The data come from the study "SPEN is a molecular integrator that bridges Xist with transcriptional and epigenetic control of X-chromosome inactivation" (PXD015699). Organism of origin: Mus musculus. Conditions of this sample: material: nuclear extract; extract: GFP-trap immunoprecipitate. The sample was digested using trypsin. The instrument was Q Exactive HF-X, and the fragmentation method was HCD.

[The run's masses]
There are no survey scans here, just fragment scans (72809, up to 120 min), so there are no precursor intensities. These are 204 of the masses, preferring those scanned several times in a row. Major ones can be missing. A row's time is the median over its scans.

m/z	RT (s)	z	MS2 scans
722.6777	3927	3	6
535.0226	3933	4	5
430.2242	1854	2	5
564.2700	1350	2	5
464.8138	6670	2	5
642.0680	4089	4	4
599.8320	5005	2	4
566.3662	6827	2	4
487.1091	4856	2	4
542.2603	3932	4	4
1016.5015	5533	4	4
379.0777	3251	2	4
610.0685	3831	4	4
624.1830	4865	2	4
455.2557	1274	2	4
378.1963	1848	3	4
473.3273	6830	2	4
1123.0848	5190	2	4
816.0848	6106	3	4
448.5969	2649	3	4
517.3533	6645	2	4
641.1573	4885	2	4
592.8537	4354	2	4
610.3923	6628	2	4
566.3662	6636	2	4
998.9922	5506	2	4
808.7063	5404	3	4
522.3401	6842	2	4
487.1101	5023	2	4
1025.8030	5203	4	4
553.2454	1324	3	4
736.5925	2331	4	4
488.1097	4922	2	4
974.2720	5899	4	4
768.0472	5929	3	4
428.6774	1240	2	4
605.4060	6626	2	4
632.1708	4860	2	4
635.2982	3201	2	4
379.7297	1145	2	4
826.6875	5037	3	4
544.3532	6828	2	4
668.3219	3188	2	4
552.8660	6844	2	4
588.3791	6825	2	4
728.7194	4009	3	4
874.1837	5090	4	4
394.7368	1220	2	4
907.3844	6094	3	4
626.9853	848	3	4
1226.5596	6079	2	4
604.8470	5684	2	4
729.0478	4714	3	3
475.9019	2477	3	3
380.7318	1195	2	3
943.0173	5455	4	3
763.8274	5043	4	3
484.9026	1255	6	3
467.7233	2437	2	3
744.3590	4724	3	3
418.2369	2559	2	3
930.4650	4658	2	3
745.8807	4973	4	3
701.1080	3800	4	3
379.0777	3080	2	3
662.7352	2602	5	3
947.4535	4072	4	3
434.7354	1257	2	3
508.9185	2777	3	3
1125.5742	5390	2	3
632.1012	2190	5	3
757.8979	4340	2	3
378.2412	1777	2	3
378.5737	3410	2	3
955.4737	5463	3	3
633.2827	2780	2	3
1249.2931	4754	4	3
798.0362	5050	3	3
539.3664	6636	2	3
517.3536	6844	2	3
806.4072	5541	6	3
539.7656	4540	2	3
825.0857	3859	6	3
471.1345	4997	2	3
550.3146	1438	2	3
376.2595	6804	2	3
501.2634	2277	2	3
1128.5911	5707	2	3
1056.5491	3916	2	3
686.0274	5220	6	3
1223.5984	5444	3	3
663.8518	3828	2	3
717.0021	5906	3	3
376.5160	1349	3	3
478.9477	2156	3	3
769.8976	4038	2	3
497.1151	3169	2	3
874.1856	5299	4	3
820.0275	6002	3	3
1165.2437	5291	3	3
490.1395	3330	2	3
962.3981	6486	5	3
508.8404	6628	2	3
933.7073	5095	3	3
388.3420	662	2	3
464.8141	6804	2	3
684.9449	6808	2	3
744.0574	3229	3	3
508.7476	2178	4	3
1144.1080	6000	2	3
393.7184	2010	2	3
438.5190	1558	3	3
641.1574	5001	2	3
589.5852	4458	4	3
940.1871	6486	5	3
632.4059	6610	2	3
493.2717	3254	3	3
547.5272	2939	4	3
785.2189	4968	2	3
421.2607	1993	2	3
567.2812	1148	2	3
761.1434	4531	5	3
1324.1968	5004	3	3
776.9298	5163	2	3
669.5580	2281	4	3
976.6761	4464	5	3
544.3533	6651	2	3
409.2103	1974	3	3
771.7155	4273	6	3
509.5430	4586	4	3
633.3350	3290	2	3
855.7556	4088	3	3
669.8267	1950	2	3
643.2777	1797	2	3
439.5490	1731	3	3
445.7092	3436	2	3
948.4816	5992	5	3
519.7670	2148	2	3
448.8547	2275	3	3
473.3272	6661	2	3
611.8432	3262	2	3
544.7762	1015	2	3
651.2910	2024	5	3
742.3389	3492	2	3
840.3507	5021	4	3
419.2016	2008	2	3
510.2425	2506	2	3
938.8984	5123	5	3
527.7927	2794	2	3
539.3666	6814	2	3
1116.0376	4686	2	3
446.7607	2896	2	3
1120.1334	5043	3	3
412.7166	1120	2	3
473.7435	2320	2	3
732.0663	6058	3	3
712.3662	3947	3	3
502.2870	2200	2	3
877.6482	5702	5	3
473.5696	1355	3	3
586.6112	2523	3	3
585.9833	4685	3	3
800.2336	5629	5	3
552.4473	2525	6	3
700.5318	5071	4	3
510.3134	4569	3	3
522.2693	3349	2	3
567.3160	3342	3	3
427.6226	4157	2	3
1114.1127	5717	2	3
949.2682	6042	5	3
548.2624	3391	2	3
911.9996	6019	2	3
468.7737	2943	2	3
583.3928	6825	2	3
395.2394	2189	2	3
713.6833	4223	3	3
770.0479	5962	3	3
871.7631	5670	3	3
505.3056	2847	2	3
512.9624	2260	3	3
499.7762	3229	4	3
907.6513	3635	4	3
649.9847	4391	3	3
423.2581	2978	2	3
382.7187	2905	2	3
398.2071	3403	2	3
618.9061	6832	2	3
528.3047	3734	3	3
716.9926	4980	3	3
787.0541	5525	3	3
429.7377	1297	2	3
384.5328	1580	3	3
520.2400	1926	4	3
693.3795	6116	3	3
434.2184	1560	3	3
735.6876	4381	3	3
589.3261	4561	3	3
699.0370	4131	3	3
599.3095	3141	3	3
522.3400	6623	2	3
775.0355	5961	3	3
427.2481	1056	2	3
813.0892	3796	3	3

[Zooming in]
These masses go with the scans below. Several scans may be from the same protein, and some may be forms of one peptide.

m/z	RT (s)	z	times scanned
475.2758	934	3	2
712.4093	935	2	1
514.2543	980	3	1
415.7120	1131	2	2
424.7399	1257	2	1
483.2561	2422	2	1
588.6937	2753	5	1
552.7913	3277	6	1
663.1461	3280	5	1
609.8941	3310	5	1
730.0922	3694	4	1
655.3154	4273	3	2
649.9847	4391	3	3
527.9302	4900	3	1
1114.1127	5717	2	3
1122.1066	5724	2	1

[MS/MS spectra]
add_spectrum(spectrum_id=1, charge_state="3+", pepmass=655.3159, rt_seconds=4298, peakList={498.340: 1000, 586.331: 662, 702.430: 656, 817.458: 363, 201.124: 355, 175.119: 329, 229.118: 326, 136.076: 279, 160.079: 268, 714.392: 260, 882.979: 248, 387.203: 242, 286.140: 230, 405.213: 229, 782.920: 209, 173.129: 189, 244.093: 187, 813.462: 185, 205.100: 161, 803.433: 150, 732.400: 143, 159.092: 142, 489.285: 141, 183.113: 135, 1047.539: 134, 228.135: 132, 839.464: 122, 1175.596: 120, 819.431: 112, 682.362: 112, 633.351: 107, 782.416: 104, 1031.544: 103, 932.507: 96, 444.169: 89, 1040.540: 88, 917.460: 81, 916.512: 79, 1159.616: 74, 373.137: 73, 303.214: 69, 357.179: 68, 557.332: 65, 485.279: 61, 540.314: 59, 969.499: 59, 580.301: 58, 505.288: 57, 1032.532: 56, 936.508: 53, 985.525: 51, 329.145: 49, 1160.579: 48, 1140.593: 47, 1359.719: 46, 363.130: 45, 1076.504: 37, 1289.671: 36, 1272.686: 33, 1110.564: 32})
Interpreted peaks:
y2: 303.214
y3: 505.288
y4: 633.351
y5: 819.431
y6: 932.507
y7: 1047.539
y8: 1175.596
y10: 1359.719
a2: 205.100
W immonium: 159.092
Rank 1: MTDQEAIQDLWQW[Oxidation]RK
Confidence: tentative
Other candidates: M[Oxidation]TDQEAIQDLWQWRK, speculative
The site of the modification is ambiguous.

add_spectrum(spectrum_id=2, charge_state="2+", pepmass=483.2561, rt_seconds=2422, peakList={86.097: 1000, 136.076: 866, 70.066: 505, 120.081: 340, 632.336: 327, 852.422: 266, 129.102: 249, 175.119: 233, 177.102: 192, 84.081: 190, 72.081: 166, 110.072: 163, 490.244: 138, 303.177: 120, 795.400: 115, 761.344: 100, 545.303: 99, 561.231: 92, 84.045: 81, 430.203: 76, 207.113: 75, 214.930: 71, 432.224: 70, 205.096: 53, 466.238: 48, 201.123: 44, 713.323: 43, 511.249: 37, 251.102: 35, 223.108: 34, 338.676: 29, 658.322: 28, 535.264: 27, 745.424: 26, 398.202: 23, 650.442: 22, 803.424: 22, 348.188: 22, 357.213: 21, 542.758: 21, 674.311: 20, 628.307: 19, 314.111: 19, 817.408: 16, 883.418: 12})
Interpreted peaks:
y1: 175.119
y2: 303.177
y3: 432.224
y4: 545.303
y5: 632.336
y6: 795.400
y6 2+: 398.202
y7: 852.422
internal SL: 201.123
internal YS-CO: 223.108
internal YS: 251.102
E-H2O immonium: 84.045
L/I immonium: 86.097
Y immonium: 136.076
Rank 1: LGYSLEQR
Confidence: firm

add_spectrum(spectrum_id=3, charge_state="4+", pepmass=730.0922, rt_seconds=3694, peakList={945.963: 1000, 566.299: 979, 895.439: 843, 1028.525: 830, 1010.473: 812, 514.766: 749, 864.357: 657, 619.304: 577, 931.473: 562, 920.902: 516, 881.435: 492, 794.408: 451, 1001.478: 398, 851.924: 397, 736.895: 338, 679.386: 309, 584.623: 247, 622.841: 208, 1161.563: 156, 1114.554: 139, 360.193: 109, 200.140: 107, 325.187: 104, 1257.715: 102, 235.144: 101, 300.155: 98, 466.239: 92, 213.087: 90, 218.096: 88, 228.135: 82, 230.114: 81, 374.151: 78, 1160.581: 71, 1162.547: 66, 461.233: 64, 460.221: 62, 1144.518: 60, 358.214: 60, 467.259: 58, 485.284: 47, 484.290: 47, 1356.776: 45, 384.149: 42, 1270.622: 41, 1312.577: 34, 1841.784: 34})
Interpreted peaks:
y4: 461.233
y6: 619.304
y8: 881.435
b2: 230.114
b14 2+: 864.357
b15 2+: 920.902
y2-H2O: 200.140
b2-NH3: 213.087
internal PVY: 360.193
Rank 1: TQYHMGYFRDSPDELPVYVGTNEAK
Confidence: good

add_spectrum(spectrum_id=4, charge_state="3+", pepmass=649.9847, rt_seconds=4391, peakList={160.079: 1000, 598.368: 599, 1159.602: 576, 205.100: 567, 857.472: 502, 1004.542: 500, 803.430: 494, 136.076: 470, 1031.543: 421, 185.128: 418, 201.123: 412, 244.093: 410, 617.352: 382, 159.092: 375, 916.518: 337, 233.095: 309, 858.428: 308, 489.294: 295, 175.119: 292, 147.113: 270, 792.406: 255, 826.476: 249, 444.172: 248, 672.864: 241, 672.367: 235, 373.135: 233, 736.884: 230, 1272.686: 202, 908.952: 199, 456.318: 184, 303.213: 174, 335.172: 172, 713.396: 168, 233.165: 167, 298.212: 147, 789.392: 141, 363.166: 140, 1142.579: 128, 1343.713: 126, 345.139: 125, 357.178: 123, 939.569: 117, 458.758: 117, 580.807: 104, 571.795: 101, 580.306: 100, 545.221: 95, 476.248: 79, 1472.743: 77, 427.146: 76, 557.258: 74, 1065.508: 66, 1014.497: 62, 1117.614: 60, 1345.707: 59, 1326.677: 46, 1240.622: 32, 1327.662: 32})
Interpreted peaks:
y1: 147.113
y2: 303.213
y3: 489.294
y4: 617.352
y5: 803.430
y6: 916.518
y6 2+: 458.758
y7: 1031.543
y8: 1159.602
y8 2+: 580.306
y9: 1272.686
y10: 1343.713
y10 2+: 672.367
y11 2+: 736.884
y13 2+: 858.428
y14 2+: 908.952
b2: 233.095
y8-NH3: 1142.579
y8-NH3 2+: 571.795
y12-NH3 2+: 792.406
a2: 205.100
internal AI: 185.128
internal DQ: 244.093
internal TDQ: 345.139
internal IQD: 357.178
internal DQE: 373.135
internal DQEA: 444.172
W immonium: 159.092
y8 2+ isotope: 580.807
y10 2+ isotope: 672.864
Rank 1: MTDQEAIQDLWQWRK
Confidence: firm

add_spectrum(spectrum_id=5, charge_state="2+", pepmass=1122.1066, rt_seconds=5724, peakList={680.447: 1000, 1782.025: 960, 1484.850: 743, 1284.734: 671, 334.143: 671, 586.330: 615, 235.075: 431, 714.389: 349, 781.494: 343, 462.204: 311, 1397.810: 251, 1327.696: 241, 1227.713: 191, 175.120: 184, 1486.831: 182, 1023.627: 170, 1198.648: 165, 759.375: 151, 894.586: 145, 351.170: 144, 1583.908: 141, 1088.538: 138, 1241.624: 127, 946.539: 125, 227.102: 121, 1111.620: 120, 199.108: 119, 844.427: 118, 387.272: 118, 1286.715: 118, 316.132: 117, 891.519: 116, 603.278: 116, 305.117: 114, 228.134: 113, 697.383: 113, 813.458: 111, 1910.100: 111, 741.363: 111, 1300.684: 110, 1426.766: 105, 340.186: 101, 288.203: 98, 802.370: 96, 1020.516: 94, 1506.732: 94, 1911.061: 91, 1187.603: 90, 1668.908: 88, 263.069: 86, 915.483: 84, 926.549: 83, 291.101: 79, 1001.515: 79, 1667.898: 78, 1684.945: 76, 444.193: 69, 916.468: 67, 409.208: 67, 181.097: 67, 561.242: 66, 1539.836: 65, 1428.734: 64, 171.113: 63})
Interpreted peaks:
y1: 175.120
y2: 288.203
y3: 387.272
y6: 680.447
y7: 781.494
y8: 894.586
y9: 1023.627
y11: 1227.713
y12: 1284.734
y13: 1397.810
y14: 1484.850
y15: 1583.908
y16: 1684.945
y17: 1782.025
y17 2+: 891.519
y18: 1910.100
b2: 235.075
b3: 334.143
b4: 462.204
b7: 759.375
y18-H2O 2+: 946.539
b3-H2O: 316.132
b4-H2O: 444.193
b7-H2O: 741.363
internal LG: 171.113
internal PT-H2O: 181.097
internal PT: 199.108
internal VQ: 228.134
Rank 1: M[Oxidation]SVQPTVSLGGFEITPPVVLR
Confidence: firm

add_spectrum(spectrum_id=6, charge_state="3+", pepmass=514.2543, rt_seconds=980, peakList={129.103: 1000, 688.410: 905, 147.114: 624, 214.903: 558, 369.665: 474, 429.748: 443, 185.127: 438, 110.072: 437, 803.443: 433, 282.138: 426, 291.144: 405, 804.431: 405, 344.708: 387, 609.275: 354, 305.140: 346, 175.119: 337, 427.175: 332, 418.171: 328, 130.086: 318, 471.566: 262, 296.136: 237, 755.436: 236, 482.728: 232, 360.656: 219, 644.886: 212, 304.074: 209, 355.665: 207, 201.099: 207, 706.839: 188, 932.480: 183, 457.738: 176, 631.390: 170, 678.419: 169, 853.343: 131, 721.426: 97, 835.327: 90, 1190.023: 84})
Interpreted peaks:
y1: 147.114
y6: 631.390
y7: 688.410
y7 2+: 344.708
y8: 803.443
y9: 932.480
b5: 609.275
b5 2+: 305.140
b6 2+: 369.665
b7: 853.343
b7 2+: 427.175
y1-H2O: 129.103
y1-NH3: 130.086
y9-H2O 2+: 457.738
b5-H2O 2+: 296.136
b6-H2O 2+: 360.656
b7-H2O: 835.327
b7-H2O 2+: 418.171
H immonium: 110.072
Rank 1: EGREHEDGGLRGTK
Confidence: good

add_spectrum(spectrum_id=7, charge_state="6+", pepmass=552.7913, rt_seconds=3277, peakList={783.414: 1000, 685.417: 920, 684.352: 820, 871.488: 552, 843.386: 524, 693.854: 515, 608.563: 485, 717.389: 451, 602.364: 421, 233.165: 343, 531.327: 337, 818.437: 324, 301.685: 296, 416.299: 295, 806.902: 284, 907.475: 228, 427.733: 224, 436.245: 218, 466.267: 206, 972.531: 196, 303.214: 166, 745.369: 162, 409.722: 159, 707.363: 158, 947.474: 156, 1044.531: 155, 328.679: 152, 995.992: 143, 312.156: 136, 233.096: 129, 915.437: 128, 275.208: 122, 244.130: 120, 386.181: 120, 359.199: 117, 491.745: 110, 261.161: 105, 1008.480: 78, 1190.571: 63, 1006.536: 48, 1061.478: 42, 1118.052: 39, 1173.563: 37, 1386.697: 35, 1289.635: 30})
Interpreted peaks:
y2: 303.214
y3: 416.299
y4: 531.327
y5: 602.364
y5 2+: 301.685
y6: 717.389
y6 2+: 359.199
y7: 818.437
y7 2+: 409.722
y8: 947.474
y9: 1044.531
y17 2+: 995.992
y19 3+: 745.369
b3: 386.181
b7: 684.352
b8: 783.414
internal DK: 244.130
internal PVD: 312.156
Rank 1: TFHGAGLVVPVDKNDVGYRELPETDADLKR
Confidence: good

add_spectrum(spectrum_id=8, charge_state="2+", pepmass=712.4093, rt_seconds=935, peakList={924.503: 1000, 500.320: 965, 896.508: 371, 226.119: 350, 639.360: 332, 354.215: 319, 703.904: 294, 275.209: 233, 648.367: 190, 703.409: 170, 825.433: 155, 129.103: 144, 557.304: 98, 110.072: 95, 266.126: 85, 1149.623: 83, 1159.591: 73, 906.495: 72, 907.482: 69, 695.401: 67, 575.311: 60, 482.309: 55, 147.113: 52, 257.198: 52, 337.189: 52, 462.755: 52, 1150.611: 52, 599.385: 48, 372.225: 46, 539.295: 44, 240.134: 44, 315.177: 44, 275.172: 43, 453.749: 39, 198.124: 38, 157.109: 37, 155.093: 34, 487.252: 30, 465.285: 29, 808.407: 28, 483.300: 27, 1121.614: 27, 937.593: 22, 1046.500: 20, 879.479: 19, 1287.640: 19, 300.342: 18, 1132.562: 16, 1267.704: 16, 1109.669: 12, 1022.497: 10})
Interpreted peaks:
y1: 147.113
y2: 275.209
y4: 500.320
y5: 599.385
y13: 1267.704
b3: 315.177
b9: 825.433
b10: 924.503
b10 2+: 462.755
b12: 1149.623
b12 2+: 575.311
b13 2+: 639.360
y1-H2O: 129.103
y2-H2O: 257.198
y4-H2O: 482.309
b9-NH3: 808.407
b10-H2O: 906.495
b10-NH3: 907.482
b10-H2O 2+: 453.749
a10: 896.508
a12: 1121.614
prec-H2O 2+: 703.409
prec-NH3 2+: 703.904
internal PQ-CO: 198.124
internal PQ: 226.119
internal PQK: 354.215
Rank 1: RSAPGGGNKVPQKK
Confidence: good

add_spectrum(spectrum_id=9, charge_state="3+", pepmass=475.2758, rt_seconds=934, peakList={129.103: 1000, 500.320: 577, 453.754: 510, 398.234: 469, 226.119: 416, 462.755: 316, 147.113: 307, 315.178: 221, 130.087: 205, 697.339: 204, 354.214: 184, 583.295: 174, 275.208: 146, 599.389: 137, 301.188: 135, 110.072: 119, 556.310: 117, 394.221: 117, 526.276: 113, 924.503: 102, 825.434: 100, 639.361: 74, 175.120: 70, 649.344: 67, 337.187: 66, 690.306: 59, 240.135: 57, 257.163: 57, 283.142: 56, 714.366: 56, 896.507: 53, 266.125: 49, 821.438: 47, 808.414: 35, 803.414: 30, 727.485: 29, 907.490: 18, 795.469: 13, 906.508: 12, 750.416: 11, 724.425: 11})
The same neutral mass as scan 8, in a different charge state and at about the same time. Recurring here: that scan's b9, b10, b10 2+, b13 2+, y1, y2, y4 and y5.
Interpreted peaks:
y1: 147.113
y2: 275.208
y4: 500.320
y5: 599.389
y6: 727.485
b3: 315.178
b6: 526.276
b7: 583.295
b8: 697.339
b9: 825.434
b10: 924.503
b10 2+: 462.755
b13 2+: 639.361
y1-H2O: 129.103
y1-NH3: 130.087
b4-H2O: 394.221
b9-NH3: 808.414
b10-H2O 2+: 453.754
a10: 896.507
internal PQ: 226.119
internal QK: 257.163
internal APGG: 283.142
internal PQK: 354.214
Rank 1: RSAPGGGNKVPQKK
Confidence: firm

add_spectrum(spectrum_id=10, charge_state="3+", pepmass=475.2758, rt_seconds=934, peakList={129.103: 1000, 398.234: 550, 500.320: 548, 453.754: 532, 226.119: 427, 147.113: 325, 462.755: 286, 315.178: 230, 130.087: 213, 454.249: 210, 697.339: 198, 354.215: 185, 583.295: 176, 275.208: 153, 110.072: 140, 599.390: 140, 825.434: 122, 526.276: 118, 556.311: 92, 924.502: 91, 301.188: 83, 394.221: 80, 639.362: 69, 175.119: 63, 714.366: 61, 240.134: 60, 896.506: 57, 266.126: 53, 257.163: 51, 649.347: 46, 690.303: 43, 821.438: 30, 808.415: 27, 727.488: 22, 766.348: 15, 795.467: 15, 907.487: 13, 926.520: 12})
The same precursor as scan 9 and at about the same time. Shared peaks include scan 9's b10, b10 2+, b13 2+, y1, y2, y4, y5 and y6.
Interpreted peaks:
y1: 147.113
y2: 275.208
y4: 500.320
y5: 599.390
y6: 727.488
b3: 315.178
b6: 526.276
b7: 583.295
b8: 697.339
b9: 825.434
b10: 924.502
b10 2+: 462.755
b13 2+: 639.362
y1-H2O: 129.103
y1-NH3: 130.087
b4-H2O: 394.221
b9-NH3: 808.415
b10-H2O 2+: 453.754
a10: 896.506
internal PQ: 226.119
internal QK: 257.163
internal PQK: 354.215
Rank 1: RSAPGGGNKVPQKK
Confidence: firm

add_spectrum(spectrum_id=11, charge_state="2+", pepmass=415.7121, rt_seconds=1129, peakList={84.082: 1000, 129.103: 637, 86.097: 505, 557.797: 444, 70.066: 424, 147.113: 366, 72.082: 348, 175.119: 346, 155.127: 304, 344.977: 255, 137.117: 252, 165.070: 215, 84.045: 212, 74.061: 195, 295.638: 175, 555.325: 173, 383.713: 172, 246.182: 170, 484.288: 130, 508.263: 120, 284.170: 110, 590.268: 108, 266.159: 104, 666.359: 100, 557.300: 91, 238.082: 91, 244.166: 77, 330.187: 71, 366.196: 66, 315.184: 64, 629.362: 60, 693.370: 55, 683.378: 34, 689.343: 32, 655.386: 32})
Interpreted peaks:
y1: 155.127
y2: 284.170
y4: 484.288
y5: 555.325
y6: 683.378
y1-H2O: 137.117
y2-H2O: 266.159
y6-NH3: 666.359
prec-CH4SO 2+: 383.713
E-H2O immonium: 84.045
L/I immonium: 86.097
Rank 1: M[Oxidation]QASIEK[Label:13C(6)15N(2)]
Confidence: firm

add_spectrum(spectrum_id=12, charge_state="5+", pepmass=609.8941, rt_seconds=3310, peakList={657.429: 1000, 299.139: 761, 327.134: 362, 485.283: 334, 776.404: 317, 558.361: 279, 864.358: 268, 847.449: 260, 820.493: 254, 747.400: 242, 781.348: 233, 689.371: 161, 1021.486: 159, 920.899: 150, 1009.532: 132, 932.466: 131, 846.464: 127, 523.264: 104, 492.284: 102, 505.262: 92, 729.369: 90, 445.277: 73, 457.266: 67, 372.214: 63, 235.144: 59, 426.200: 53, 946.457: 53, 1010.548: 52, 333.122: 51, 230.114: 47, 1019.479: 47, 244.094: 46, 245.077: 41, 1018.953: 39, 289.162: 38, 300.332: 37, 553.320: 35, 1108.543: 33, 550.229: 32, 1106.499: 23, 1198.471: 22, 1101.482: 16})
Relative to scan 3, this peptide measures about 128.09 Da heavier. Shared peaks include that scan's b2, b14 2+ and b15 2+. Moved by the same mass: that scan's y6 to 747.400 (y7 here), y8 to 1009.532 (y9 here).
Interpreted peaks:
y7: 747.400
y8: 846.464
y9: 1009.532
y9 2+: 505.262
b2: 230.114
b14 2+: 864.358
b15 2+: 920.899
b17 2+: 1018.953
Rank 1: TQYHMGYFRDSPDELPVYVGTNEAKK
Confidence: tentative

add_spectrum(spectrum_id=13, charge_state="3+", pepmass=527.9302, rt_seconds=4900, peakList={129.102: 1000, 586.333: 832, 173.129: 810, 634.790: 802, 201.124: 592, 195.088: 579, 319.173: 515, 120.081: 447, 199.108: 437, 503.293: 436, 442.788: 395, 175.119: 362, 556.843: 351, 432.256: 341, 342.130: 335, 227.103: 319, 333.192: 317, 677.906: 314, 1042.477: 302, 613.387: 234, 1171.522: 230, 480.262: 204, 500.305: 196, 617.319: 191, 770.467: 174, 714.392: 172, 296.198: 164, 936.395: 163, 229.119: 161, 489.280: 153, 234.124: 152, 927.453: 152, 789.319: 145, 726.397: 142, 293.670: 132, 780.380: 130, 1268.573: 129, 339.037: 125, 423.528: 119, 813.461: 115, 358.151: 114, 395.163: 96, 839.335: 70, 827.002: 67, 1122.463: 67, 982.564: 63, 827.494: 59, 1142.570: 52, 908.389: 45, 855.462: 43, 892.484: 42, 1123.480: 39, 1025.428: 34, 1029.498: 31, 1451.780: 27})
Interpreted peaks:
y2: 333.192
y3: 480.262
y4: 617.319
y5: 780.380
y6: 927.453
y7: 1042.477
y8: 1171.522
y9: 1268.573
y9 2+: 634.790
y9 3+: 423.528
b2: 201.124
y1-H2O: 129.102
b3-H2O: 296.198
a2: 173.129
internal PED: 342.130
internal PEDFYH: 789.319
F immonium: 120.081
Rank 1: LSLPEDFYHFWK
Confidence: firm

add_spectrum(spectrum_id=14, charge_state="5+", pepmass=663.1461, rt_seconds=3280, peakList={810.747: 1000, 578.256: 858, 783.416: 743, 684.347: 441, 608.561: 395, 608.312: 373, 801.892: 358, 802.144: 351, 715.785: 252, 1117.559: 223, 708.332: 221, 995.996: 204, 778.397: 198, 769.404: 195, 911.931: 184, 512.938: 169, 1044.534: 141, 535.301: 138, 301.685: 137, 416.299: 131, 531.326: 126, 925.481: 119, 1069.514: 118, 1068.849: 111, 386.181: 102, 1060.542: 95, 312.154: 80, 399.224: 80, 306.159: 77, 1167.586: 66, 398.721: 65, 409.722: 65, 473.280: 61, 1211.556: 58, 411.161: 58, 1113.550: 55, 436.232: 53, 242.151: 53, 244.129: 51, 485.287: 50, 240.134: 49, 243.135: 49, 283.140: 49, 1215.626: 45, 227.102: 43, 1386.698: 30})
Same neutral mass as scan 7, in a different charge state and at about the same time. Shared peaks include that scan's b7, b8, y3, y4, y5 2+, y7 2+, y9 and y17 2+.
Interpreted peaks:
y3: 416.299
y4: 531.326
y5 2+: 301.685
y7 2+: 409.722
y9: 1044.534
y17 2+: 995.996
y19 2+: 1117.559
y20 3+: 778.397
y21 2+: 1215.626
y21 3+: 810.747
b3: 386.181
b7: 684.347
b8: 783.416
internal PE: 227.102
internal AGL: 242.151
internal EL: 243.135
internal DK: 244.129
internal PVD: 312.154
Rank 1: TFHGAGLVVPVDKNDVGYRELPETDADLKR
Confidence: good

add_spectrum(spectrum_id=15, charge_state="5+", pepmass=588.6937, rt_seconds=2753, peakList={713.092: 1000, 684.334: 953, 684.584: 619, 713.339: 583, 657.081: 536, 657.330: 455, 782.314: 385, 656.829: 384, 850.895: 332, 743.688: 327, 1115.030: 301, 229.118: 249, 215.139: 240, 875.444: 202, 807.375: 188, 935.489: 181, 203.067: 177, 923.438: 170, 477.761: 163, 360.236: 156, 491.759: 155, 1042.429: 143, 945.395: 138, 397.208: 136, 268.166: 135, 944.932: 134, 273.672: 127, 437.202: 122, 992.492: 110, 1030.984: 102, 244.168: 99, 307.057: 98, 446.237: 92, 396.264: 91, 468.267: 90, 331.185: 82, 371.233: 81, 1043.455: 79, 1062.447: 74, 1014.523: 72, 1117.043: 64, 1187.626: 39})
Interpreted peaks:
y3: 437.202
y6: 782.314
y7: 945.395
y8: 1042.429
y14 2+: 923.438
y16 2+: 1030.984
y18 2+: 1115.030
y18 3+: 743.688
y22 3+: 875.444
b2: 229.118
b21 2+: 1187.626
y13-NH3 2+: 850.895
internal PGL: 268.166
internal PGLK: 396.264
Rank 1: IDSPGLKPASQQVYRKEPYSEEMMR
Confidence: good

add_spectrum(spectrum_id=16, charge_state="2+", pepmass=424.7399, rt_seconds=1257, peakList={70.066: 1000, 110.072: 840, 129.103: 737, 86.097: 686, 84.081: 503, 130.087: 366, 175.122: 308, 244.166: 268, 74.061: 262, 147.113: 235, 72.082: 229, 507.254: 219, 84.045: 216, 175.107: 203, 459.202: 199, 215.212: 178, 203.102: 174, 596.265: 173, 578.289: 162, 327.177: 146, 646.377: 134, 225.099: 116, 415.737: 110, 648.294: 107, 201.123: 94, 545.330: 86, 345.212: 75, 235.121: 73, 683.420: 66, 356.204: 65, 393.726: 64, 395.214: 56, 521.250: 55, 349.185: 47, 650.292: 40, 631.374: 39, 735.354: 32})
Interpreted peaks:
y1: 147.113
y2: 244.166
y3: 345.212
y5: 545.330
y6: 646.377
b2: 203.102
y1-H2O: 129.103
y1-NH3: 130.087
a1: 74.061
a2: 175.107
prec-H2O 2+: 415.737
P immonium: 70.066
V immonium: 72.082
K-NH3 immonium: 84.081
Rank 1: TTTTVTPK
Confidence: firm

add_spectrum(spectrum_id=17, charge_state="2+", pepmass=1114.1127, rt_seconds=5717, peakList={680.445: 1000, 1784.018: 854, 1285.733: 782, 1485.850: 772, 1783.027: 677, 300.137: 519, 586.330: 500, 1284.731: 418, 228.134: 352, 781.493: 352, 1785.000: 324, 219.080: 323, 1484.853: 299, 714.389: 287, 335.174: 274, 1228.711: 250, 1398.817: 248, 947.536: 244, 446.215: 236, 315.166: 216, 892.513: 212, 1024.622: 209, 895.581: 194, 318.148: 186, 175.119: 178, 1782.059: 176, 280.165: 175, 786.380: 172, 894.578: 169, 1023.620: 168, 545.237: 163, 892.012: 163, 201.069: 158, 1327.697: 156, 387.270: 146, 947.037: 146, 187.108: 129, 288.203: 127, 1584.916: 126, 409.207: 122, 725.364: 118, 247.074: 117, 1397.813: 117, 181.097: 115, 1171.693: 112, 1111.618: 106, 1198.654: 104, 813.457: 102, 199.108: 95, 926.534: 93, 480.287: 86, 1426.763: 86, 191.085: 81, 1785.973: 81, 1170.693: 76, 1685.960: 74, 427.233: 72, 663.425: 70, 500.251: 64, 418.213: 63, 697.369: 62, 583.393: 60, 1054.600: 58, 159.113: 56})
Against scan 5, this peptide measures about 15.99 Da lighter. Recurring here: that scan's y3, y6, y7, y8, y9, y12, y13 and y14. Moved by the same mass: scan 5's b3 to 318.148.
Interpreted peaks:
y1: 175.119
y2: 288.203
y3: 387.270
y5: 583.393
y6: 680.445
y7: 781.493
y8: 894.578
y9: 1023.620
y10: 1170.693
y12: 1284.731
y13: 1397.813
y14: 1484.853
b2: 219.080
b3: 318.148
y6-NH3: 663.425
b2-H2O: 201.069
b3-H2O: 300.137
b7-H2O: 725.364
a2: 191.085
internal LGG: 228.134
internal SVQ: 315.166
y9 isotope: 1024.622
Rank 1: MSVQPTVSLGGFEITPPVVLR
Confidence: firm

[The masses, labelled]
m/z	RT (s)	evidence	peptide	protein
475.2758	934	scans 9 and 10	RSAPGGGNKVPQKK	Npm1
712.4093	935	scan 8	RSAPGGGNKVPQKK	Npm1
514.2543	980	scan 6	EGREHEDGGLRGTK	Rexo1
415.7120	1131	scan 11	M[Oxidation]QASIEK[Label:13C(6)15N(2)]	Npm1
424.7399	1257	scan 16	TTTTVTPK	Rexo1
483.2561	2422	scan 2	LGYSLEQR	Hpf1
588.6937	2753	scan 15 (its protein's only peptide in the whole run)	IDSPGLKPASQQVYRKEPYSEEMMR	Tjp1 (rests on one peptide)
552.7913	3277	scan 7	TFHGAGLVVPVDKNDVGYRELPETDADLKR	Hpf1
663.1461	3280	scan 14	TFHGAGLVVPVDKNDVGYRELPETDADLKR	Hpf1
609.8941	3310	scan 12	TQYHMGYFRDSPDELPVYVGTNEAKK (uncertain)	Hpf1, if the peptide is right
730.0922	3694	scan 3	TQYHMGYFRDSPDELPVYVGTNEAK	Hpf1
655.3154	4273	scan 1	MTDQEAIQDLWQW[Oxidation]RK (site uncertain)	Npm1
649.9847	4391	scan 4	MTDQEAIQDLWQWRK	Npm1
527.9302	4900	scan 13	LSLPEDFYHFWK	Hpf1
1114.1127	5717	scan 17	MSVQPTVSLGGFEITPPVVLR	Npm1
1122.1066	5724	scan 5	M[Oxidation]SVQPTVSLGGFEITPPVVLR	Npm1

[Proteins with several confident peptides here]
- Scans 1, 4, 5, 8, 9, 10, 11 and 17: 4 peptides of Nucleophosmin (Npm1, Q61937). These scans cover residues 81-101, 142-155, 249-255 and 276-290 of its 292 residues.
- Scans 2, 3, 7, 13 and 14: 4 peptides of Histone PARylation factor 1 (Hpf1, Q8CFE2). These scans cover residues 47-58, 125-149, 199-206 and 221-250 of its 346 residues. Scan 12 may belong here too.
- Scans 6 and 16: 2 peptides of RNA exonuclease 1 homolog (Rexo1, Q7TT28). These scans cover residues 312-325 and 774-781 of its 1213 residues.